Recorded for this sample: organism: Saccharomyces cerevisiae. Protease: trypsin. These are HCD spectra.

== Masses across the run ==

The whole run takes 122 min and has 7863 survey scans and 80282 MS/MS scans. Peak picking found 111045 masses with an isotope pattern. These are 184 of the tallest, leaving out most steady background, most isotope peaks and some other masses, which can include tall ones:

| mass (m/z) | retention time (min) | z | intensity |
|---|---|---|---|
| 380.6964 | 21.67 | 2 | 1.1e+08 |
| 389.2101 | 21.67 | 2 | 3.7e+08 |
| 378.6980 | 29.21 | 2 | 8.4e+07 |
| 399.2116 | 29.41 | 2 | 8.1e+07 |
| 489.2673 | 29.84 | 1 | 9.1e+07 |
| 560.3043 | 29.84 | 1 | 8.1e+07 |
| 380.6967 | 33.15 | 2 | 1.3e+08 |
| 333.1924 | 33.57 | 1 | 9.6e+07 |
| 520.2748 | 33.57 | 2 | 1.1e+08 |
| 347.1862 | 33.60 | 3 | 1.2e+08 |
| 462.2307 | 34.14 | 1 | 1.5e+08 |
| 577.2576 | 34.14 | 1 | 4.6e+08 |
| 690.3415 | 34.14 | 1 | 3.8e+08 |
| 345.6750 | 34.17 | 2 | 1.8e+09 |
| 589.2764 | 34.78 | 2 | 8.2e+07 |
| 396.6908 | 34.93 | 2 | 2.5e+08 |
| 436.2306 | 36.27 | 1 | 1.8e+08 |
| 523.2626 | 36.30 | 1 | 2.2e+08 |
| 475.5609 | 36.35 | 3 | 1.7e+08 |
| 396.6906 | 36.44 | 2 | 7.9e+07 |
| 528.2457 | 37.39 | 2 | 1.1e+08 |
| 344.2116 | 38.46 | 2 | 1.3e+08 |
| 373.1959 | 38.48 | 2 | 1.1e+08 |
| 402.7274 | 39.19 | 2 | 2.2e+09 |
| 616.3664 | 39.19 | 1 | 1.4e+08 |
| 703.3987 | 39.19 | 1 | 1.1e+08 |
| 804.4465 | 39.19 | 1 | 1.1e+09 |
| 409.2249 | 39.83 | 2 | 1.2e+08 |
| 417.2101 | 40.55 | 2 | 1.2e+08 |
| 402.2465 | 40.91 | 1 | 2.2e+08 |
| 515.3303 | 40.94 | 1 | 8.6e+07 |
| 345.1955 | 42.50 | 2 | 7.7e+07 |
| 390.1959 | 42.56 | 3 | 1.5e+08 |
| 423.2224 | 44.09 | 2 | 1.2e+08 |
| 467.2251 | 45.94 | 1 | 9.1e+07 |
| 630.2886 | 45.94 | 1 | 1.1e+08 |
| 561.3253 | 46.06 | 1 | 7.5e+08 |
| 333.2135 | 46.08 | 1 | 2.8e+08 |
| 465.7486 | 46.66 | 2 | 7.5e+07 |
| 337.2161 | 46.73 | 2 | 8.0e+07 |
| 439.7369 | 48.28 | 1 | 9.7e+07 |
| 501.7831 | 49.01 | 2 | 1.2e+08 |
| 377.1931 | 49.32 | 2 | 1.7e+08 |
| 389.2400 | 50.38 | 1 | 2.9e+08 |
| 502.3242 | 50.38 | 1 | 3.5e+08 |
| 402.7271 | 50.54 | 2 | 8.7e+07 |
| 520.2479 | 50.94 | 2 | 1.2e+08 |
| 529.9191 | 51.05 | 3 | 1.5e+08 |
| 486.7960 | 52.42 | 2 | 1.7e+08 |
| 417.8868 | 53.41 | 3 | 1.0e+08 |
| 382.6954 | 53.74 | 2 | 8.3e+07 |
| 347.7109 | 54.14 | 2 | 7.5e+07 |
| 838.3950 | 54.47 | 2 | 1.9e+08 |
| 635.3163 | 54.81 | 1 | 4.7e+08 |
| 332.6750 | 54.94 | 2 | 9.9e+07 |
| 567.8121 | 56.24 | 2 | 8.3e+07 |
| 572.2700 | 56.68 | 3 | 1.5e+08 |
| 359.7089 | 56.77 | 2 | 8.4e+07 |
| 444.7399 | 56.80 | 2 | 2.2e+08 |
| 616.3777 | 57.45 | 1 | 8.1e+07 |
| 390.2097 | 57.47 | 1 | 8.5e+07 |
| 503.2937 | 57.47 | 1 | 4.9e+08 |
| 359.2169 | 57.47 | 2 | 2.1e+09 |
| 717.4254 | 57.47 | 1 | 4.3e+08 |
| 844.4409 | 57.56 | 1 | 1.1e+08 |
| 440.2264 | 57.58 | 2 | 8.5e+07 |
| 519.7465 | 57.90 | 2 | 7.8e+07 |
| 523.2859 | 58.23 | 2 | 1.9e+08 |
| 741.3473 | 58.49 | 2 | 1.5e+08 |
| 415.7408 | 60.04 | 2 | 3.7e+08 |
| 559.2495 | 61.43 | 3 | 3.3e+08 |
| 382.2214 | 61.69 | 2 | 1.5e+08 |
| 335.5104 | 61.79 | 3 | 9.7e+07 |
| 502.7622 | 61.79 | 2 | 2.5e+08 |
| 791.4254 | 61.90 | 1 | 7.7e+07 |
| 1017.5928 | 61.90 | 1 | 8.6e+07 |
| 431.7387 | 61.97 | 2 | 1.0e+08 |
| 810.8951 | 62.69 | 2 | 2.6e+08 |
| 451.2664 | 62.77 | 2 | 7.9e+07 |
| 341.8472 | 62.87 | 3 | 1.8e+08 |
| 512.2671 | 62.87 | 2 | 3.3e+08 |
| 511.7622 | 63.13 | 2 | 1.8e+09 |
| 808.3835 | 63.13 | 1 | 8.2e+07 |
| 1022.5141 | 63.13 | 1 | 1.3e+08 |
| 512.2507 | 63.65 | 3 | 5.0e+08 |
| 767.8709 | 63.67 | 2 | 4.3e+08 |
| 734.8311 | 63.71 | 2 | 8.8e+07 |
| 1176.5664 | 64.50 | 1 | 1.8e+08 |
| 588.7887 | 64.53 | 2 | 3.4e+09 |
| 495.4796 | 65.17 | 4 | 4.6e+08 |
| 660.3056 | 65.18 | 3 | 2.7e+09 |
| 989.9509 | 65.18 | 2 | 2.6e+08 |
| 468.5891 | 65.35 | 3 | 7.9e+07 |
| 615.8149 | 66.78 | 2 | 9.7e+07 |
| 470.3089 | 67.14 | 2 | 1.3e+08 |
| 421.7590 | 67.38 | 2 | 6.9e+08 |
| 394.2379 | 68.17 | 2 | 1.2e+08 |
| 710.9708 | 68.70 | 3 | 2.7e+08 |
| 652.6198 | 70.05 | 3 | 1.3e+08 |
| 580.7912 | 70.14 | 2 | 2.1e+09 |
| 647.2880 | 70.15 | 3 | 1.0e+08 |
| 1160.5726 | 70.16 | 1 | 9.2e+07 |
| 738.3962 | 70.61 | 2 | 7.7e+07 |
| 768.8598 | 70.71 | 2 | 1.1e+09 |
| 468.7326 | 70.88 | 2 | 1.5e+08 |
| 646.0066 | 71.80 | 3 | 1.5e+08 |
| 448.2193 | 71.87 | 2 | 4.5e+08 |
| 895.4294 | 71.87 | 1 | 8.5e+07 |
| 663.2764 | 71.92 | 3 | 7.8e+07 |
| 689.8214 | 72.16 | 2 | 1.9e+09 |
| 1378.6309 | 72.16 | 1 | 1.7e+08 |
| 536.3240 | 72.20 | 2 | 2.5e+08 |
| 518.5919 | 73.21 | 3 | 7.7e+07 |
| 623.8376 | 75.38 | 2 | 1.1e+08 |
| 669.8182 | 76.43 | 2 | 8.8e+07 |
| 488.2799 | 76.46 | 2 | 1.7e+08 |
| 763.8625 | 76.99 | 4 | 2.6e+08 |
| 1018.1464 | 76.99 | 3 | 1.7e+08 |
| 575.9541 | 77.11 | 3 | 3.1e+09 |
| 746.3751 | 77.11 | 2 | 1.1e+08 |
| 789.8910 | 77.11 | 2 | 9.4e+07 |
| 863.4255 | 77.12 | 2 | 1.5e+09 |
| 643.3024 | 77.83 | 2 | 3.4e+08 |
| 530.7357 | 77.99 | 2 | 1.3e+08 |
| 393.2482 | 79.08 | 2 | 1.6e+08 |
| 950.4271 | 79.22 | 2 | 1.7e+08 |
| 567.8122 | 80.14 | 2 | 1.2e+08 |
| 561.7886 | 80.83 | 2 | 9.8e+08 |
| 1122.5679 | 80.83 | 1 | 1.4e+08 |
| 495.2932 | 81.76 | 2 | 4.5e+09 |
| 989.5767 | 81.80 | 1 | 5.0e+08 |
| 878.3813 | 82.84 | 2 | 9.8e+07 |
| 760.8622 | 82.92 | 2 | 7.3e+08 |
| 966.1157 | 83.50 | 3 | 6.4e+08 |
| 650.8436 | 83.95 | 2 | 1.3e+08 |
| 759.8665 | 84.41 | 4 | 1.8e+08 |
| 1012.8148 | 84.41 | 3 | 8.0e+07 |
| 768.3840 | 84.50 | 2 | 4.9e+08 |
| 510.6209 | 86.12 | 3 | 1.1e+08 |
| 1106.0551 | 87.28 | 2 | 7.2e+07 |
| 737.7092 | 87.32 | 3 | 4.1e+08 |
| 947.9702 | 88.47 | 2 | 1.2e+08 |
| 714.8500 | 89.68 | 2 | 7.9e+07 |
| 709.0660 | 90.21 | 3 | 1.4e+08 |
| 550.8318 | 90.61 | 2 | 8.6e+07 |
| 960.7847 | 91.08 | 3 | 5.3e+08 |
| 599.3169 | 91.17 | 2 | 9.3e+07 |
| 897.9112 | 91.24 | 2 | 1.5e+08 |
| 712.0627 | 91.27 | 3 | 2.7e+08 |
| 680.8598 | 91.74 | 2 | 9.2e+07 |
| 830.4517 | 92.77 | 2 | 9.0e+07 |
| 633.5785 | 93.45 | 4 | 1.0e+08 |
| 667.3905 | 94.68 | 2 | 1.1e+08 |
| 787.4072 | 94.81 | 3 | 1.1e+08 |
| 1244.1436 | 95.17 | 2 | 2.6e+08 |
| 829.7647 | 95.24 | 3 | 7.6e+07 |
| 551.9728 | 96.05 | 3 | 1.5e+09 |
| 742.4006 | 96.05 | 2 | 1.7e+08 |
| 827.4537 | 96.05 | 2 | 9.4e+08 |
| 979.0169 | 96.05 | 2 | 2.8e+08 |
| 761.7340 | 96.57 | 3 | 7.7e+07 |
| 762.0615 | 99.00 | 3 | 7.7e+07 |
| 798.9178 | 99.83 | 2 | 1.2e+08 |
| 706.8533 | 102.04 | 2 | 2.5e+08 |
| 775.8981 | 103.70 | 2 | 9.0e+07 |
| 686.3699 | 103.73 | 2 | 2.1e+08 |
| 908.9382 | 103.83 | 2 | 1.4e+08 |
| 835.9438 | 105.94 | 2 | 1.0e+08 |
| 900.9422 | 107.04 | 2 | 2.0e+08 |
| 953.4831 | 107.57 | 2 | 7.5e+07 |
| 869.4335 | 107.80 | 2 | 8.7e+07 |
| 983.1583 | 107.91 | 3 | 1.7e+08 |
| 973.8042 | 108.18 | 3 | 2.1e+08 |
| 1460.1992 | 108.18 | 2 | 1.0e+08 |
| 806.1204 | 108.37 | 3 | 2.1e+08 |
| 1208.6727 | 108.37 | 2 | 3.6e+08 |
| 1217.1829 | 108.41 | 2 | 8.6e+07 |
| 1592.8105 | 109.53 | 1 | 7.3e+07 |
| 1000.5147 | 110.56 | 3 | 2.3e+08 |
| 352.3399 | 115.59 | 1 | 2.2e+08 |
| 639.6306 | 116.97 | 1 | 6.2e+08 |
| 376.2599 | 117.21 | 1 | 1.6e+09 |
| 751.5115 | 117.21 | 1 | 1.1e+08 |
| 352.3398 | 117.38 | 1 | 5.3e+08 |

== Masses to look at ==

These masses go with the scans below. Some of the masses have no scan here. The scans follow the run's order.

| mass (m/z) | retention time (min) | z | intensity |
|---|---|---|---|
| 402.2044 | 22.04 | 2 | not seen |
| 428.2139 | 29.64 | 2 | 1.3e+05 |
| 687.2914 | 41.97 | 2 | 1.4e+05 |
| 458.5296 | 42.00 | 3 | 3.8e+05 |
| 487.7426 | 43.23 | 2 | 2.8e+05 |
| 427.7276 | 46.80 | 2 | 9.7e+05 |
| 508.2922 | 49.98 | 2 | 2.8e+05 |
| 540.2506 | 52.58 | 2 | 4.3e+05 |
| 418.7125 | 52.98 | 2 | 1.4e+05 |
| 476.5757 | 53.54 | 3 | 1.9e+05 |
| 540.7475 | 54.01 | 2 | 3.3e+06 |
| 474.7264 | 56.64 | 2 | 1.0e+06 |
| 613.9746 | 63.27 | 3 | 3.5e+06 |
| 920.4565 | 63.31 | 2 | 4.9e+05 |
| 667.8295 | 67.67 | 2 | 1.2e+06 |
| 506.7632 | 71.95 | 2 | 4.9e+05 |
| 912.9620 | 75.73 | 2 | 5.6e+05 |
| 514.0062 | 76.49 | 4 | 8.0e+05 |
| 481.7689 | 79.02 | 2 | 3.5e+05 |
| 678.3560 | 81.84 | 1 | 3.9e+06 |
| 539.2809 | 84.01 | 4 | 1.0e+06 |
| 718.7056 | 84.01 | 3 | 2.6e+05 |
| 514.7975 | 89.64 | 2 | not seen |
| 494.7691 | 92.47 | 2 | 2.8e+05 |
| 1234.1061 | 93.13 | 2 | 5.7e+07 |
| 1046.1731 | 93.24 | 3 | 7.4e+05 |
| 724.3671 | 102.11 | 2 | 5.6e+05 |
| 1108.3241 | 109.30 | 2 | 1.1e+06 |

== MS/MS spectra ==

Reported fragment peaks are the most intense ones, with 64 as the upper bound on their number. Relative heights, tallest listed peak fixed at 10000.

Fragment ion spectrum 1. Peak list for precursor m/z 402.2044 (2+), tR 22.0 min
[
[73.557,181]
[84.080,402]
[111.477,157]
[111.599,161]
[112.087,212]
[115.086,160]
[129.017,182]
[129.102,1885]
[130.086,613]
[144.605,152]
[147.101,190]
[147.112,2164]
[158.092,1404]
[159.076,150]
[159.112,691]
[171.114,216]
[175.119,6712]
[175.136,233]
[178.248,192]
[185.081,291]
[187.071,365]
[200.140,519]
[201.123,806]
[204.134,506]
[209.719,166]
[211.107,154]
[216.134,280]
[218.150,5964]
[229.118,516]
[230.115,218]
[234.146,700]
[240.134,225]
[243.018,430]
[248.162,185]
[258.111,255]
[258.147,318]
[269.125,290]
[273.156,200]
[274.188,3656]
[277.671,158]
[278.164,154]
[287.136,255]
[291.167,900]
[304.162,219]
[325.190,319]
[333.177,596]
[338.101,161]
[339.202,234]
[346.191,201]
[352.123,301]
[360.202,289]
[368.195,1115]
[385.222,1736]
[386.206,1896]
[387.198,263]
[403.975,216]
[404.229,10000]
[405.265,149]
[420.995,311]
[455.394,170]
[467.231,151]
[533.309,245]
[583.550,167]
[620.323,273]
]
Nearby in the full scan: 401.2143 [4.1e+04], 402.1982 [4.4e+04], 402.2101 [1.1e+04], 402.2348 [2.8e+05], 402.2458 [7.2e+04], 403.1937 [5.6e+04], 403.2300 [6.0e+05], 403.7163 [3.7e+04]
Fragment matches: nothing assigned
Suggested sequence: not identified

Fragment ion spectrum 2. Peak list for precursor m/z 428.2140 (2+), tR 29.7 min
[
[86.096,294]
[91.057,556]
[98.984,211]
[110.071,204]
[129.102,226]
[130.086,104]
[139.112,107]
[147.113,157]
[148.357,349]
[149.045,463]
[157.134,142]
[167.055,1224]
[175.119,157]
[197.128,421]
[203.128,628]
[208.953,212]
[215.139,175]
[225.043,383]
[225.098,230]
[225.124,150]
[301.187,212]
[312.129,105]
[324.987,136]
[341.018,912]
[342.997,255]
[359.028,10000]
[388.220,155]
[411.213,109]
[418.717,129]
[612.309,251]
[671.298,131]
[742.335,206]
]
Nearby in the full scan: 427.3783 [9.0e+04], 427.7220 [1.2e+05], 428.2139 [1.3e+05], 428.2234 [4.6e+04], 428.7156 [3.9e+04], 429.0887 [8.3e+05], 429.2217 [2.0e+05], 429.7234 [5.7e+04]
Fragment matches: 86.096 Imm-L/I; 110.071 Imm-H; 129.102 y1-H2O; 130.086 y1-NH3; 147.113 y1; 157.134 a2; 671.298 y5; 742.335 y6
Suggested sequence: LAEEEHK
Chance of being right: 90%

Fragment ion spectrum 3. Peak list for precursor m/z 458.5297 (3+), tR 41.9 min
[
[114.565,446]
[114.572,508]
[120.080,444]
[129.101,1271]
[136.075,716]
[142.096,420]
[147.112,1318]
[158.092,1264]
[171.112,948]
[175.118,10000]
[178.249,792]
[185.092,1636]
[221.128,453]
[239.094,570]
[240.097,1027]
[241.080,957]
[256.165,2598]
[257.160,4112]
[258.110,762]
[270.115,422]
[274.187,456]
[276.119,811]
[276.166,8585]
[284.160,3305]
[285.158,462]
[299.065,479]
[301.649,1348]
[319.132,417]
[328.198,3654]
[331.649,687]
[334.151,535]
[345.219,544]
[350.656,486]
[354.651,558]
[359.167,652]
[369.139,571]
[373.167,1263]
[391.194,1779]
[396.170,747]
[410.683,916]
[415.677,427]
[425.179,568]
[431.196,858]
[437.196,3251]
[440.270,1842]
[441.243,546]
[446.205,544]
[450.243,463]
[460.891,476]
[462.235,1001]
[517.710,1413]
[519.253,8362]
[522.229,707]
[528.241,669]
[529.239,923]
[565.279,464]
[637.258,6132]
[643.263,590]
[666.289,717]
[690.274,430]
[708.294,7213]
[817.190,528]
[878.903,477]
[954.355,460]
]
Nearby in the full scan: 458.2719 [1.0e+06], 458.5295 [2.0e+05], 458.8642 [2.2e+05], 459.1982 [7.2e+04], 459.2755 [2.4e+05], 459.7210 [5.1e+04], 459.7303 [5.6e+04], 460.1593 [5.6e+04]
Fragment matches: 136.075 Imm-Y; 158.092 y1-NH3; 175.118 y1; 276.166 y2; 319.132 b5++; 354.651 b6++; 359.167 b3; 391.194 y3; 437.196 precursor-CH4SO+++; 462.235 y4; 519.253 y5; 522.229 b4; 637.258 b5; 666.289 y6; 708.294 b6
Suggested sequence: SRDYDAM[+15.9949]GADTR
Chance of being right: 99%

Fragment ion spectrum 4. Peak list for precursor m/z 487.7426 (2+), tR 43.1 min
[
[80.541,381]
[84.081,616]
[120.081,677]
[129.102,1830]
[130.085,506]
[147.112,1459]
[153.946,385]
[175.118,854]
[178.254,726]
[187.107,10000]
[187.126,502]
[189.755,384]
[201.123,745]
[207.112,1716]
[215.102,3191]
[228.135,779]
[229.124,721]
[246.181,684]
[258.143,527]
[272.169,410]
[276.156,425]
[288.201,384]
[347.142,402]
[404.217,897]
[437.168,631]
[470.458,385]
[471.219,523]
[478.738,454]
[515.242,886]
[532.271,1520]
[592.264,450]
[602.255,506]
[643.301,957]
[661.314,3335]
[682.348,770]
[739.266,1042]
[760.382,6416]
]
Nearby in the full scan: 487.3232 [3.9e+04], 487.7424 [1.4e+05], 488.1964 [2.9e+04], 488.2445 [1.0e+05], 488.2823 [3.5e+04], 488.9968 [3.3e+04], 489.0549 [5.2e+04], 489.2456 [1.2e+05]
Fragment matches: 84.081 Imm-K-NH3; 129.102 y1-H2O; 130.085 y1-NH3; 147.112 y1; 187.107 a2; 215.102 b2; 258.143 y2-H2O; 276.156 y2; 404.217 y4; 478.738 precursor-H2O++; 515.242 y5-NH3; 532.271 y5; 643.301 y6-H2O; 661.314 y6; 760.382 y7
Suggested sequence: DVVEQGAEK
Chance of being right: 99%

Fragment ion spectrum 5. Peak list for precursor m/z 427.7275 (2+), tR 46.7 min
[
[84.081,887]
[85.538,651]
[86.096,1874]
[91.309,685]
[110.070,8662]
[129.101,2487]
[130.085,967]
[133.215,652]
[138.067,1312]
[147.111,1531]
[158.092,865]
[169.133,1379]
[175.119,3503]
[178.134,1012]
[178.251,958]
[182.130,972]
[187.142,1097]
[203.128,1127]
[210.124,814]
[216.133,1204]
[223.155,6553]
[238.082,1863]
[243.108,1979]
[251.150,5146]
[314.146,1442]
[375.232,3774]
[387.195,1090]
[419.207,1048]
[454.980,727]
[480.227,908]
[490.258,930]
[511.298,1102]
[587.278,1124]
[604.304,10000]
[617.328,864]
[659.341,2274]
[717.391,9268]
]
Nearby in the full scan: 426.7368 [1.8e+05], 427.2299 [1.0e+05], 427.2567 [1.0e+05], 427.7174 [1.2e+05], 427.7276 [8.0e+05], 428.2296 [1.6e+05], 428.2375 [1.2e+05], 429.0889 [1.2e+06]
Fragment matches: 86.096 Imm-L/I; 110.070 Imm-H; 158.092 y1-NH3; 175.119 y1; 223.155 a2; 251.150 b2; 375.232 y3; 419.207 precursor-NH3++; 480.227 b4; 490.258 y4; 587.278 y5-NH3; 604.304 y5; 717.391 y6
Suggested sequence: HLNDSLR
Chance of being right: 99%

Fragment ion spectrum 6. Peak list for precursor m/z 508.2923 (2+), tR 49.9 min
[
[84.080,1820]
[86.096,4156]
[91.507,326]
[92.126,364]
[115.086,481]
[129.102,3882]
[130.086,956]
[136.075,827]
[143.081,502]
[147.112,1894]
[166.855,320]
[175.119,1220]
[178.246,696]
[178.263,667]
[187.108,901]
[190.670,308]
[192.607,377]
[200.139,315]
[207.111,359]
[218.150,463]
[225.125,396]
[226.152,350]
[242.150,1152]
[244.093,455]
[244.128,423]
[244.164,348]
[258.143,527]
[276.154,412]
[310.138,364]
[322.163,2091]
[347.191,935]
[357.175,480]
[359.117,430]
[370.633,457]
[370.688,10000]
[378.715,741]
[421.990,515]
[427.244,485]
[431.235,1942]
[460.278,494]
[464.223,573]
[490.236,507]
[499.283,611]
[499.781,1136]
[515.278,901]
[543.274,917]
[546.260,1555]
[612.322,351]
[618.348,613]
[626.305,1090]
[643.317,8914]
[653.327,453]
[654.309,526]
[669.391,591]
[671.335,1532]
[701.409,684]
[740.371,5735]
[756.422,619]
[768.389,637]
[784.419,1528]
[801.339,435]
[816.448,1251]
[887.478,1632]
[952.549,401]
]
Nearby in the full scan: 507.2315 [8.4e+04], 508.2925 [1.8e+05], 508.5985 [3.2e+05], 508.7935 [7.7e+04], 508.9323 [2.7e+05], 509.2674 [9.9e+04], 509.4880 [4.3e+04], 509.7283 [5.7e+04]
Fragment matches: 84.080 Imm-K-NH3; 86.096 Imm-L/I; 129.102 y1-H2O; 130.086 y1-NH3; 147.112 y1; 200.139 b2; 242.150 internal GAL; 244.093 internal ADG; 258.143 y2-H2O; 276.154 y2; 347.191 y3; 357.175 internal DGAL; 460.278 y4; 499.283 precursor-H2O++; 499.781 precursor-NH3++; 669.391 b7; 701.409 y7; 816.448 y8; 887.478 y9
Suggested sequence: KADGALIAEK
Chance of being right: 99%

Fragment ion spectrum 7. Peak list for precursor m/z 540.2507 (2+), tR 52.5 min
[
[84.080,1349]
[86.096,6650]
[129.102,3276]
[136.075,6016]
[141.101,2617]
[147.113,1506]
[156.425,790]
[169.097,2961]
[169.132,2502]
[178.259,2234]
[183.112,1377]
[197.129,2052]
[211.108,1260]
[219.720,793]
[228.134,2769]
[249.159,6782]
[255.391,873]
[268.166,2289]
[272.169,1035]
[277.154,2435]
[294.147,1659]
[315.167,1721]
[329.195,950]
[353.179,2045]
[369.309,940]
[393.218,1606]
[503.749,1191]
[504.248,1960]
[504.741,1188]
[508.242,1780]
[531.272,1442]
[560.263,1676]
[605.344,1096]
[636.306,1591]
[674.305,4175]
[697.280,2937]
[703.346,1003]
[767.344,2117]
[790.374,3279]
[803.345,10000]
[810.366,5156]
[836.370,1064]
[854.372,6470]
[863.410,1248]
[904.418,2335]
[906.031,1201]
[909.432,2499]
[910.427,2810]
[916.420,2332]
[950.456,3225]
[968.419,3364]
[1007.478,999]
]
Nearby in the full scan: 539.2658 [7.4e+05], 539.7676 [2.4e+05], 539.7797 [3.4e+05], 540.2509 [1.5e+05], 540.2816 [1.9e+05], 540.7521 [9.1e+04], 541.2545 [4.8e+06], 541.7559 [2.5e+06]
Fragment matches: 86.096 Imm-L/I; 136.075 Imm-Y; 249.159 a2; 272.169 y2; 277.154 b2; 560.263 y4; 674.305 y5; 803.345 y6; 916.420 y7
Suggested sequence: YLENC[+71.0371]NPR
Chance of being right: 90%

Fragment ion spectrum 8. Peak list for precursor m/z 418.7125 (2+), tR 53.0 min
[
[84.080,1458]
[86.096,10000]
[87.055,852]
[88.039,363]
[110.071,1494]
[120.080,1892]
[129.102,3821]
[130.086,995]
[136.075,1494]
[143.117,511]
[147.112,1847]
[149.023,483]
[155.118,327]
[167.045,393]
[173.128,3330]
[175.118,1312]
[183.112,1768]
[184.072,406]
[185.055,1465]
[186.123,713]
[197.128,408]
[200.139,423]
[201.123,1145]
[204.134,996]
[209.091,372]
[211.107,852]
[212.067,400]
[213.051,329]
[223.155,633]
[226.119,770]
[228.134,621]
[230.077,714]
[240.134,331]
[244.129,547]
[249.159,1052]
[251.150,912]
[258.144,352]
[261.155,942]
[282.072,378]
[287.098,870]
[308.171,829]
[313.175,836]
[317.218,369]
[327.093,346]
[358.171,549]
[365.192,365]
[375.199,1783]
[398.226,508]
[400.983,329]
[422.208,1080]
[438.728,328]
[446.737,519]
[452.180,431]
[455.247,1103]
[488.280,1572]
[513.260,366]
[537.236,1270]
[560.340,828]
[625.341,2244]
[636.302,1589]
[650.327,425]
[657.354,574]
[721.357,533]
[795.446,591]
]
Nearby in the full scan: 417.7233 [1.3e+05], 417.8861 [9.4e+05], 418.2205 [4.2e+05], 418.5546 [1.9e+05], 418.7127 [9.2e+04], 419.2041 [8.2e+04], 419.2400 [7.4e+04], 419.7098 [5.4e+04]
Fragment matches: 84.080 Imm-K-NH3; 86.096 Imm-L/I; 88.039 Imm-D; 129.102 y1-H2O; 130.086 y1-NH3; 147.112 y1; 173.128 a2; 183.112 b2-H2O; 201.123 b2; 375.199 y6++; 422.208 y3; 537.236 y4; 636.302 y5
Suggested sequence: SLVDC[+71.0371]TK
Chance of being right: 90%

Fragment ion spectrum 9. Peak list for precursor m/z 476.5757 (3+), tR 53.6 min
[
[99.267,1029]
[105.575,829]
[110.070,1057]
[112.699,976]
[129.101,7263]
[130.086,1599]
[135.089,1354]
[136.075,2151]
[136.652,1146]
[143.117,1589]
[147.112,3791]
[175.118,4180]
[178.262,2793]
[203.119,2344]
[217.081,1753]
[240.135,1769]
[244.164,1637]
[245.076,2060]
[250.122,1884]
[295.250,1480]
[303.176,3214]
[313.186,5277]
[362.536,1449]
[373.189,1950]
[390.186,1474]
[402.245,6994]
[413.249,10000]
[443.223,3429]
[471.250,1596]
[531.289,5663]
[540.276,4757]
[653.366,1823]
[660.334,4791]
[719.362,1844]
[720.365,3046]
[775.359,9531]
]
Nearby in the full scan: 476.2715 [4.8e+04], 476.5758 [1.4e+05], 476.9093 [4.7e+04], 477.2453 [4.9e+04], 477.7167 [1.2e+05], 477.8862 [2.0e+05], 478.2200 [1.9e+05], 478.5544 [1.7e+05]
Fragment matches: 175.118 y1; 217.081 internal DE-CO; 245.076 internal DE; 303.176 y2; 402.245 y3; 443.223 b5; 531.289 y4; 540.276 b6; 653.366 b7; 660.334 y5; 775.359 y6
Suggested sequence: GGAKEPIDEEVQR
Chance of being right: 99%

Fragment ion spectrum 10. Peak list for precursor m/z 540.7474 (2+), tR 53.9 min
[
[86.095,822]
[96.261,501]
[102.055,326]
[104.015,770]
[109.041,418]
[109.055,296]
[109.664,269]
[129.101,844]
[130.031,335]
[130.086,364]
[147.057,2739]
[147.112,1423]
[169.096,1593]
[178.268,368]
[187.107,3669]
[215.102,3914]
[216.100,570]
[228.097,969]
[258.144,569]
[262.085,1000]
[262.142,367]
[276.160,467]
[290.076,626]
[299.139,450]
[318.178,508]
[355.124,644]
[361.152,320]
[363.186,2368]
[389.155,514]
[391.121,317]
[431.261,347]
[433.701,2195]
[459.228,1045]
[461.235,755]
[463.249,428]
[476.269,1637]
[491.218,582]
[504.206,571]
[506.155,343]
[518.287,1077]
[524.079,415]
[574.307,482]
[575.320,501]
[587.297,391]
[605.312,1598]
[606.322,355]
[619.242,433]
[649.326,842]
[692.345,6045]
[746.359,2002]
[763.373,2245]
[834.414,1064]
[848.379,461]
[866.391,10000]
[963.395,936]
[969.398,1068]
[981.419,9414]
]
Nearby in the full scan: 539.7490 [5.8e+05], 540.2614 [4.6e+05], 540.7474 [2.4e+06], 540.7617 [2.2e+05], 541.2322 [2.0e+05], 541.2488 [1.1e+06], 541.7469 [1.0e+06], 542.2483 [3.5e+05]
Fragment matches: 86.095 Imm-L/I; 102.055 Imm-E; 129.101 y1-H2O; 130.086 y1-NH3; 147.112 y1; 187.107 a2; 215.102 b2; 258.144 y2-H2O; 262.085 internal C[+71.0371]S; 276.160 y2; 361.152 a3; 363.186 y3; 389.155 b3; 433.701 y7++; 476.269 y4; 491.218 y8++; 506.155 internal DC[+71.0371]SE; 587.297 y5-H2O; 605.312 y5; 692.345 y6; 848.379 y7-H2O; 866.391 y7; 963.395 y8-H2O; 981.419 y8
Suggested sequence: VDC[+71.0371]SELSEK
Chance of being right: 90%
Likely interfering peptide: GSTANMSLGGGK, charge 2, m/z 540.26; its peaks: 318.178 y4; 431.261 y5; 763.373 y8; 834.414 y9

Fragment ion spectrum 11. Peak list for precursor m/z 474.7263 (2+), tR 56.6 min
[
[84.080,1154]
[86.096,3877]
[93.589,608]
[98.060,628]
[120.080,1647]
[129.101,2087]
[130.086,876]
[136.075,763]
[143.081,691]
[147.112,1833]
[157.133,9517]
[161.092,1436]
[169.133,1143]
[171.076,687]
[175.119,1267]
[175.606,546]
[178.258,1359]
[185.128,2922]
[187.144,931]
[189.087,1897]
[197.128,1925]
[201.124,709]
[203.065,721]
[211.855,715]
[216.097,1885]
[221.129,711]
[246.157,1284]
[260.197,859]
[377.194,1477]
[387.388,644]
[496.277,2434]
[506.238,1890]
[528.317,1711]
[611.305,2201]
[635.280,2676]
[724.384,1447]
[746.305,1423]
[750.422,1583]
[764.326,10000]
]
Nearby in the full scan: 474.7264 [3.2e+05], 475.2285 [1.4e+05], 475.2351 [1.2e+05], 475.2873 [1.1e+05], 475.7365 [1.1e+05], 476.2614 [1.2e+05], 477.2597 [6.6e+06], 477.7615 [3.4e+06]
Fragment matches: 86.096 Imm-L/I; 157.133 a2; 175.119 y1; 185.128 b2; 246.157 y2; 377.194 y3; 506.238 y4; 635.280 y5; 746.305 y6-H2O; 764.326 y6
Suggested sequence: AIEEEMAR
Chance of being right: 99%

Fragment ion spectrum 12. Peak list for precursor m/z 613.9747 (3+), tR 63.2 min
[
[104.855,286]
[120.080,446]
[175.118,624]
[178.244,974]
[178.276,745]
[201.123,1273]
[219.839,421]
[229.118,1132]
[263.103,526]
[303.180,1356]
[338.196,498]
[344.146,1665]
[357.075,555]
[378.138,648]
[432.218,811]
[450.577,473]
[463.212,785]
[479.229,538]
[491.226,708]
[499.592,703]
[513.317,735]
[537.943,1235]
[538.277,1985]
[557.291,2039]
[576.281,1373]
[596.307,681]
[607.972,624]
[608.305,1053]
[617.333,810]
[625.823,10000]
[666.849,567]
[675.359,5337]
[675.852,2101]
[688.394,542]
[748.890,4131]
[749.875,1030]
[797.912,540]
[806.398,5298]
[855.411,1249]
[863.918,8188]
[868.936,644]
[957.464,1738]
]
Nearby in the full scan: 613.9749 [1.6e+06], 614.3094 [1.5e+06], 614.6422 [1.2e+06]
Fragment matches: 120.080 Imm-F; 175.118 y1; 201.123 a2; 229.118 b2; 263.103 internal DF; 303.180 y2; 344.146 b3; 432.218 y3; 499.592 y12+++; 557.291 y9++; 576.281 y14+++; 607.972 precursor-H2O+++; 608.305 precursor-NH3+++; 625.823 y10++; 666.849 y11-NH3++; 675.359 y11++; 748.890 y12++; 806.398 y13++; 855.411 y14-NH3++; 863.918 y14++; 957.464 y8
Suggested sequence: IDDFVHRPSNNLEQR
Chance of being right: 99%

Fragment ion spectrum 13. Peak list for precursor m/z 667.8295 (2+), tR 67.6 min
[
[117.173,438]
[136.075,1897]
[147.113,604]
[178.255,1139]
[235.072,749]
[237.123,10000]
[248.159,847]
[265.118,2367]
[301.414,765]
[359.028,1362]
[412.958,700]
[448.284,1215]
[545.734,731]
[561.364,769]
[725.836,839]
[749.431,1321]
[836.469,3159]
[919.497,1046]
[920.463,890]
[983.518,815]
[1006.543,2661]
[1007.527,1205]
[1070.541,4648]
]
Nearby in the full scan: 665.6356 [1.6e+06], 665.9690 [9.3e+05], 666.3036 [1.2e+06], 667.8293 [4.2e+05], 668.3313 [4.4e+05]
Fragment matches: 136.075 Imm-Y; 147.113 y1; 237.123 a2; 248.159 y2; 265.118 b2; 448.284 y4; 561.364 y5; 749.431 y7; 836.469 y8; 983.518 y9; 1006.543 y10-CH4SO; 1070.541 y10
Suggested sequence: TYSM[+15.9949]SSTLSLTK
Chance of being right: 99%

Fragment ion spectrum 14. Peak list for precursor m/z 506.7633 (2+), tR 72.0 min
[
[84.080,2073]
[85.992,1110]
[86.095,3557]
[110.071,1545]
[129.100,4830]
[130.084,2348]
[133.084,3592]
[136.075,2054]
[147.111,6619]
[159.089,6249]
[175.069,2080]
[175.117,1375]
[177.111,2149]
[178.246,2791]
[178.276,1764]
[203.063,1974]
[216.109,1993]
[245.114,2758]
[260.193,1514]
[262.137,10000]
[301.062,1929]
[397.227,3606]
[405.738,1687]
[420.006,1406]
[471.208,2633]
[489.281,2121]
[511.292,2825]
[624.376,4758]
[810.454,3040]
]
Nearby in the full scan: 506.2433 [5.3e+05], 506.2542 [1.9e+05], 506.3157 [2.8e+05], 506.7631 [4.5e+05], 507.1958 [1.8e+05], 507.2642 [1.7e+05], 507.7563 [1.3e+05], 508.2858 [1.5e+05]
Fragment matches: 84.080 Imm-K-NH3; 86.095 Imm-L/I; 110.071 Imm-H; 129.100 y1-H2O; 130.084 y1-NH3; 147.111 y1; 159.089 Imm-W; 175.069 a2; 203.063 b2; 260.193 y2; 511.292 y4; 624.376 y5; 810.454 y6
Suggested sequence: SDWINHLK
Chance of being right: 99%

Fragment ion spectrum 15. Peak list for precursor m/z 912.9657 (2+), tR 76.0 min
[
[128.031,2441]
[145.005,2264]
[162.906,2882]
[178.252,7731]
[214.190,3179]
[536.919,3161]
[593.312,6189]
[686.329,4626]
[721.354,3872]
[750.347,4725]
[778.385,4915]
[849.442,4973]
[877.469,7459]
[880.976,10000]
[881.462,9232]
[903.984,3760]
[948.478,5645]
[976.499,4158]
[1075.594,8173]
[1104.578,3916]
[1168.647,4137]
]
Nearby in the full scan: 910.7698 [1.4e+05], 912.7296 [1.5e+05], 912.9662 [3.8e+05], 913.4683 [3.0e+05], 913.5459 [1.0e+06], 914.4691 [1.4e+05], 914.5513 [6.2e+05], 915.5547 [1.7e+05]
Fragment matches: 593.312 b6; 721.354 b8; 750.347 y7; 778.385 b9; 877.469 b10; 880.976 precursor-CH4SO++; 948.478 y9; 1075.594 b12; 1104.578 y11
Suggested sequence: LVGGHEGAGVVVGM[+15.9949]GENVK
Chance of being right: 75%
Could also be: something else (25%)

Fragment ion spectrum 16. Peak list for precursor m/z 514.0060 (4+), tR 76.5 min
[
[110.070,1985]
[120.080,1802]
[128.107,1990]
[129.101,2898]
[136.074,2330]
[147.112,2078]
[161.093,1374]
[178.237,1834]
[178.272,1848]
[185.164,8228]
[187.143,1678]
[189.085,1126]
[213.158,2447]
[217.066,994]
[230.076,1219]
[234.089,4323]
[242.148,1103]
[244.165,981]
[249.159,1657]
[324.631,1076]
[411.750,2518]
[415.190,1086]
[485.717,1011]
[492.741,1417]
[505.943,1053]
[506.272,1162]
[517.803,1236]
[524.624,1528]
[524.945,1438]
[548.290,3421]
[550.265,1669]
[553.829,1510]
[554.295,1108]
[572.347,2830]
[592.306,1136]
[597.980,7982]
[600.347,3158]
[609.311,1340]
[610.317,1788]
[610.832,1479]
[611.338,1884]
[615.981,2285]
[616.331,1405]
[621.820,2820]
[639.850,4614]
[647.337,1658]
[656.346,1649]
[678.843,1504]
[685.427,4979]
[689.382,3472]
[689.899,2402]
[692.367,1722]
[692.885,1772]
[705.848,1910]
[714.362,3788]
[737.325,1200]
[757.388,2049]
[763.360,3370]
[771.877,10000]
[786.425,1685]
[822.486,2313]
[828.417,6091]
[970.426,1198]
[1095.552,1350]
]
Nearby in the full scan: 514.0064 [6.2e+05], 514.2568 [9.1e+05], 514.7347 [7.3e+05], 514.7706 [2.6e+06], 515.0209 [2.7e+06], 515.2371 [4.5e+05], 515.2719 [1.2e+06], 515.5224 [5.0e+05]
Fragment matches: 110.070 Imm-H; 136.074 Imm-Y; 230.076 internal GDG; 234.089 a2; 411.750 y7++; 524.624 y15+++; 553.829 y10++; 572.347 y5; 597.980 y17+++; 611.338 y11++; 639.850 y12++; 685.427 y6; 689.382 y13++; 786.425 y15++; 822.486 y7
Suggested sequence: SC[+71.0371]GYGHVGDGNIHLNIAVR
Chance of being right: 90%

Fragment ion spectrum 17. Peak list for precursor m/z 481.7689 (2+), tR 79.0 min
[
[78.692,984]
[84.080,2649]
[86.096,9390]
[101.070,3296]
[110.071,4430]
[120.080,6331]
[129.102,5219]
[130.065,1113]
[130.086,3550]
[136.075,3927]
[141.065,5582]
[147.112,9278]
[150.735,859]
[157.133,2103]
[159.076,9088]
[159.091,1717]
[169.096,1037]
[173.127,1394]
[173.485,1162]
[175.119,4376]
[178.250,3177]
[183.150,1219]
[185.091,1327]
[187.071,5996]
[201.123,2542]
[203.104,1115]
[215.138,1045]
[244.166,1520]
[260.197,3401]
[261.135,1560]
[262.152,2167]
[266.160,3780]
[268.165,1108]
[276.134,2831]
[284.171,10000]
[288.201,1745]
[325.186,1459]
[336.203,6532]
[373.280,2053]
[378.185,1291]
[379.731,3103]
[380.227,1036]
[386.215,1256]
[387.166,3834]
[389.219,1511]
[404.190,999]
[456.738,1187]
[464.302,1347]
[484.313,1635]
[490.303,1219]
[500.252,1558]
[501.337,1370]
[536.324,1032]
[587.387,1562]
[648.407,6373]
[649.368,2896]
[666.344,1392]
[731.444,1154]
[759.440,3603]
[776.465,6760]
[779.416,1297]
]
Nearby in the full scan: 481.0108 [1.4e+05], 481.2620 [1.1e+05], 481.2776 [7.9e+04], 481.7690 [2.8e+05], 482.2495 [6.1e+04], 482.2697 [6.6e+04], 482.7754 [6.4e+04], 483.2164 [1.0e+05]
Fragment matches: 84.080 Imm-K-NH3; 86.096 Imm-L/I; 101.070 Imm-Q; 120.080 Imm-F; 129.102 y1-H2O; 130.086 y1-NH3; 147.112 y1; 159.076 a2; 187.071 b2; 260.197 y2; 373.280 y3; 380.227 y6-NH3++; 389.219 internal FQL; 404.190 internal QFQ; 484.313 y4-NH3; 501.337 y4; 648.407 y5; 759.440 y6-NH3; 776.465 y6
Suggested sequence: GEQFQLIK
Chance of being right: 99%

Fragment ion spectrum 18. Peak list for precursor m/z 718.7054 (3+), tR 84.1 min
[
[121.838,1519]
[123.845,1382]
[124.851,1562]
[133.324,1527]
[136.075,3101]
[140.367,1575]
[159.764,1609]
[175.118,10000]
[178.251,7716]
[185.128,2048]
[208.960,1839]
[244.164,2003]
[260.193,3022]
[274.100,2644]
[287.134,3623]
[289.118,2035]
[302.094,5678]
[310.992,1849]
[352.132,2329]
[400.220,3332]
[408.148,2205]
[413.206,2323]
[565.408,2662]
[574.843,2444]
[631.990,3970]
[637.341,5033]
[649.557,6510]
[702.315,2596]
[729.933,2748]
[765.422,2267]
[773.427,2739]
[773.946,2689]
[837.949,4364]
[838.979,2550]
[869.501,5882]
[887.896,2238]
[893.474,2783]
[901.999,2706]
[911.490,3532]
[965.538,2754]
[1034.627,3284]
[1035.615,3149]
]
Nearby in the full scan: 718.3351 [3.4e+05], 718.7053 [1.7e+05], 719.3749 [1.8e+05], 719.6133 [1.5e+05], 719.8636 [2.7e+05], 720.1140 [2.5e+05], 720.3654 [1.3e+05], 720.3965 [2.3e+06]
Fragment matches: 175.118 y1; 352.132 b3; 413.206 internal SPDL; 637.341 y5; 729.933 y13++; 765.422 y6; 773.427 y14++; 837.949 y15++; 893.474 y16-NH3++; 901.999 y16++; 1034.627 y9
Suggested sequence: FGM[+15.9949]QESPDLVGVLKPHIDR
Chance of being right: 90%

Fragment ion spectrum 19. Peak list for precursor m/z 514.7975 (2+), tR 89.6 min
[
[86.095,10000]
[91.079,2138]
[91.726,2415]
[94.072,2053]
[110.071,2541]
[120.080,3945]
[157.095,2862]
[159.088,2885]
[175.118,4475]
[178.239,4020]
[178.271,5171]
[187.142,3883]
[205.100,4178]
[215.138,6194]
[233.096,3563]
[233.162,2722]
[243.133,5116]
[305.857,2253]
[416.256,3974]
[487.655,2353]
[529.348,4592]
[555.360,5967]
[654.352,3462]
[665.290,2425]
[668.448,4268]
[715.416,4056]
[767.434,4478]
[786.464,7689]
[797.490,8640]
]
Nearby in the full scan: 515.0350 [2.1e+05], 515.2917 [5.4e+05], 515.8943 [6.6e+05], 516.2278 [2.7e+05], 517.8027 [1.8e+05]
Fragment matches: 86.095 Imm-L/I; 175.118 y1; 215.138 a2; 243.133 b2; 416.256 y3; 529.348 y4; 715.416 y5; 786.464 y6
Suggested sequence: LEAWLIQR
Chance of being right: 99%

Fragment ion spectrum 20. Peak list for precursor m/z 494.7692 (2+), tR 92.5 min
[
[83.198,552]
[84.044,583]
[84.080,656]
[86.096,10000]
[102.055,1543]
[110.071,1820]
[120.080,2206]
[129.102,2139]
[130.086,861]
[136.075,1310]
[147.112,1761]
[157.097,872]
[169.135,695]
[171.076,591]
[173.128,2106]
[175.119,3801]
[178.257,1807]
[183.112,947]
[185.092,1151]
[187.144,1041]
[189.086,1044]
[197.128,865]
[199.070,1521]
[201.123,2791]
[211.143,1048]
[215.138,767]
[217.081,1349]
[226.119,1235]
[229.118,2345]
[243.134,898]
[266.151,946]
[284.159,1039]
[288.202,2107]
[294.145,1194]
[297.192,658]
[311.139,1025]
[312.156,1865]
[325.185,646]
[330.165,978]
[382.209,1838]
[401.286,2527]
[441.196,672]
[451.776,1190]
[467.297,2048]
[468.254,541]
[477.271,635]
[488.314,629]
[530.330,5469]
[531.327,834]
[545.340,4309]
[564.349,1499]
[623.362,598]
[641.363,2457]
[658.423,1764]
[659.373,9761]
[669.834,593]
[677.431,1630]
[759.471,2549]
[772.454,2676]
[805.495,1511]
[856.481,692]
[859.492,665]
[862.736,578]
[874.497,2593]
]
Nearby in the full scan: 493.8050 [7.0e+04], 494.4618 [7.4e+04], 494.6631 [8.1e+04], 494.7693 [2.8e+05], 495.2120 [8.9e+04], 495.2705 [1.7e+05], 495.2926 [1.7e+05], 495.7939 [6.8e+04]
Fragment matches: 84.044 Imm-E-H2O; 86.096 Imm-L/I; 102.055 a1; 173.128 internal SI-CO; 175.119 y1; 183.112 internal SI-H2O; 189.086 a2; 199.070 b2-H2O; 201.123 internal SI; 215.138 internal IE-CO; 217.081 b2; 243.134 internal IE; 288.202 y2; 312.156 b3-H2O; 330.165 b3; 401.286 y3; 441.196 b4-H2O; 530.330 y4; 641.363 y5-H2O; 659.373 y5; 772.454 y6; 859.492 y7
Suggested sequence: ESIEELLR
Chance of being right: 99%

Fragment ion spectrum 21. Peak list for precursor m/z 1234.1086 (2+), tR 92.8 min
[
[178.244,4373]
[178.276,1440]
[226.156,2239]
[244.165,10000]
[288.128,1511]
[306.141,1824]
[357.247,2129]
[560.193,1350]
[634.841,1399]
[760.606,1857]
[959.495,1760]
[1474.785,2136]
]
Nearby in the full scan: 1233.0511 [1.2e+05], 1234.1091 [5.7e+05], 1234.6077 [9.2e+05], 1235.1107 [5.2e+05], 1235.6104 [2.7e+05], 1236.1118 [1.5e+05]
Fragment matches: 226.156 y2-H2O; 244.165 y2; 357.247 y3; 634.841 y12-NH3++
Suggested sequence: FAAMMALSSAAEGC[+71.0371]ADVLIGEIPK via the M+1 peak
Chance of being right: 60%
Could also be: something else (40%)

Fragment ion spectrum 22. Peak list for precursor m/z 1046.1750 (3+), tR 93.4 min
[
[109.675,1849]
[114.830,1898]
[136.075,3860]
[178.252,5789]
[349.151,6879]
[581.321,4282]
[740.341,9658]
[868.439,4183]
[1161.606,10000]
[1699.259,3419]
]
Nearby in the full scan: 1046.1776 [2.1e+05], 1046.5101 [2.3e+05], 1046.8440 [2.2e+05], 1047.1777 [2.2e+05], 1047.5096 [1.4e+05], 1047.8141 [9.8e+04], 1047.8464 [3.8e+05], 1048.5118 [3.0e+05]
Fragment matches: 136.075 Imm-Y; 349.151 b3; 581.321 y10++; 740.341 y6; 868.439 y7; 1161.606 y10
Suggested sequence: QGYLGNFVNNEIHYYYPPVKPQGC[+71.0371]HK
Chance of being right: 60%
Could also be: something else (40%)

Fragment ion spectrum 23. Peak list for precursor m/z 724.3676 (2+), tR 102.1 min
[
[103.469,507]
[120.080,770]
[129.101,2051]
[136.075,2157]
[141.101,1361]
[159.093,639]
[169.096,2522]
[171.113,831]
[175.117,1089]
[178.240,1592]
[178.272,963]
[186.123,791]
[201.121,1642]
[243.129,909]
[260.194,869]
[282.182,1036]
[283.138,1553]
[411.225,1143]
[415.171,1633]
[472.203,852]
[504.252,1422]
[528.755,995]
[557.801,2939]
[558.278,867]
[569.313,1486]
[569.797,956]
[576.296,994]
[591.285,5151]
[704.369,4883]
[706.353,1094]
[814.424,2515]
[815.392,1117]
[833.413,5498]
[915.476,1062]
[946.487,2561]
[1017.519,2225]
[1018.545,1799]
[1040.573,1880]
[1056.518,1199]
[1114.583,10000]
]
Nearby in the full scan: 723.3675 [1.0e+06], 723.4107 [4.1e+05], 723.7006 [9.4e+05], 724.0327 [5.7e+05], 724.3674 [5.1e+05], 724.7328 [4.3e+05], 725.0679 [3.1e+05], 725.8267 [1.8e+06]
Fragment matches: nothing assigned
Suggested sequence: none found

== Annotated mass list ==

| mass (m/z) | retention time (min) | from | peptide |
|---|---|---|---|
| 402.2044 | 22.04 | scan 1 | unknown |
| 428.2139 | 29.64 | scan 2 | LAEEEHK |
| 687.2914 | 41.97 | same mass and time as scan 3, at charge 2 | SRDYDAM[+15.9949]GADTR |
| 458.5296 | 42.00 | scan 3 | SRDYDAM[+15.9949]GADTR |
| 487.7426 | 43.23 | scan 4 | DVVEQGAEK |
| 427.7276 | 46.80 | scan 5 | HLNDSLR |
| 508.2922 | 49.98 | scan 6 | KADGALIAEK |
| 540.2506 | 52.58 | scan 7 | YLENC[+71.0371]NPR |
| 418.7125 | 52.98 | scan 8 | SLVDC[+71.0371]TK |
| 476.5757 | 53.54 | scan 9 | GGAKEPIDEEVQR |
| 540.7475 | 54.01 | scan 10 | VDC[+71.0371]SELSEK |
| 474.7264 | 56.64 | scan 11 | AIEEEMAR |
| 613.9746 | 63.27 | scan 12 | IDDFVHRPSNNLEQR |
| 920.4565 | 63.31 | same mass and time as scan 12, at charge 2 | IDDFVHRPSNNLEQR |
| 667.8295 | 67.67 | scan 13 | TYSM[+15.9949]SSTLSLTK |
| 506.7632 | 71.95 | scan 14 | SDWINHLK |
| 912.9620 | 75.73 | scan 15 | LVGGHEGAGVVVGM[+15.9949]GENVK (uncertain) |
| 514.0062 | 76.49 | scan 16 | SC[+71.0371]GYGHVGDGNIHLNIAVR |
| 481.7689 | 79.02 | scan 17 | GEQFQLIK |
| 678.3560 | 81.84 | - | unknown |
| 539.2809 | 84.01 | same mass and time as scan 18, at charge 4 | FGM[+15.9949]QESPDLVGVLKPHIDR |
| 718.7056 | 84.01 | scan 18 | FGM[+15.9949]QESPDLVGVLKPHIDR |
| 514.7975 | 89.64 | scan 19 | LEAWLIQR |
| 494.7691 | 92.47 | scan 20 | ESIEELLR |
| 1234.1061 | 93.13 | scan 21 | FAAMMALSSAAEGC[+71.0371]ADVLIGEIPK via the M+1 peak (uncertain) |
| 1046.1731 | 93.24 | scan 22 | QGYLGNFVNNEIHYYYPPVKPQGC[+71.0371]HK (uncertain) |
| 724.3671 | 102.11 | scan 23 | unknown |
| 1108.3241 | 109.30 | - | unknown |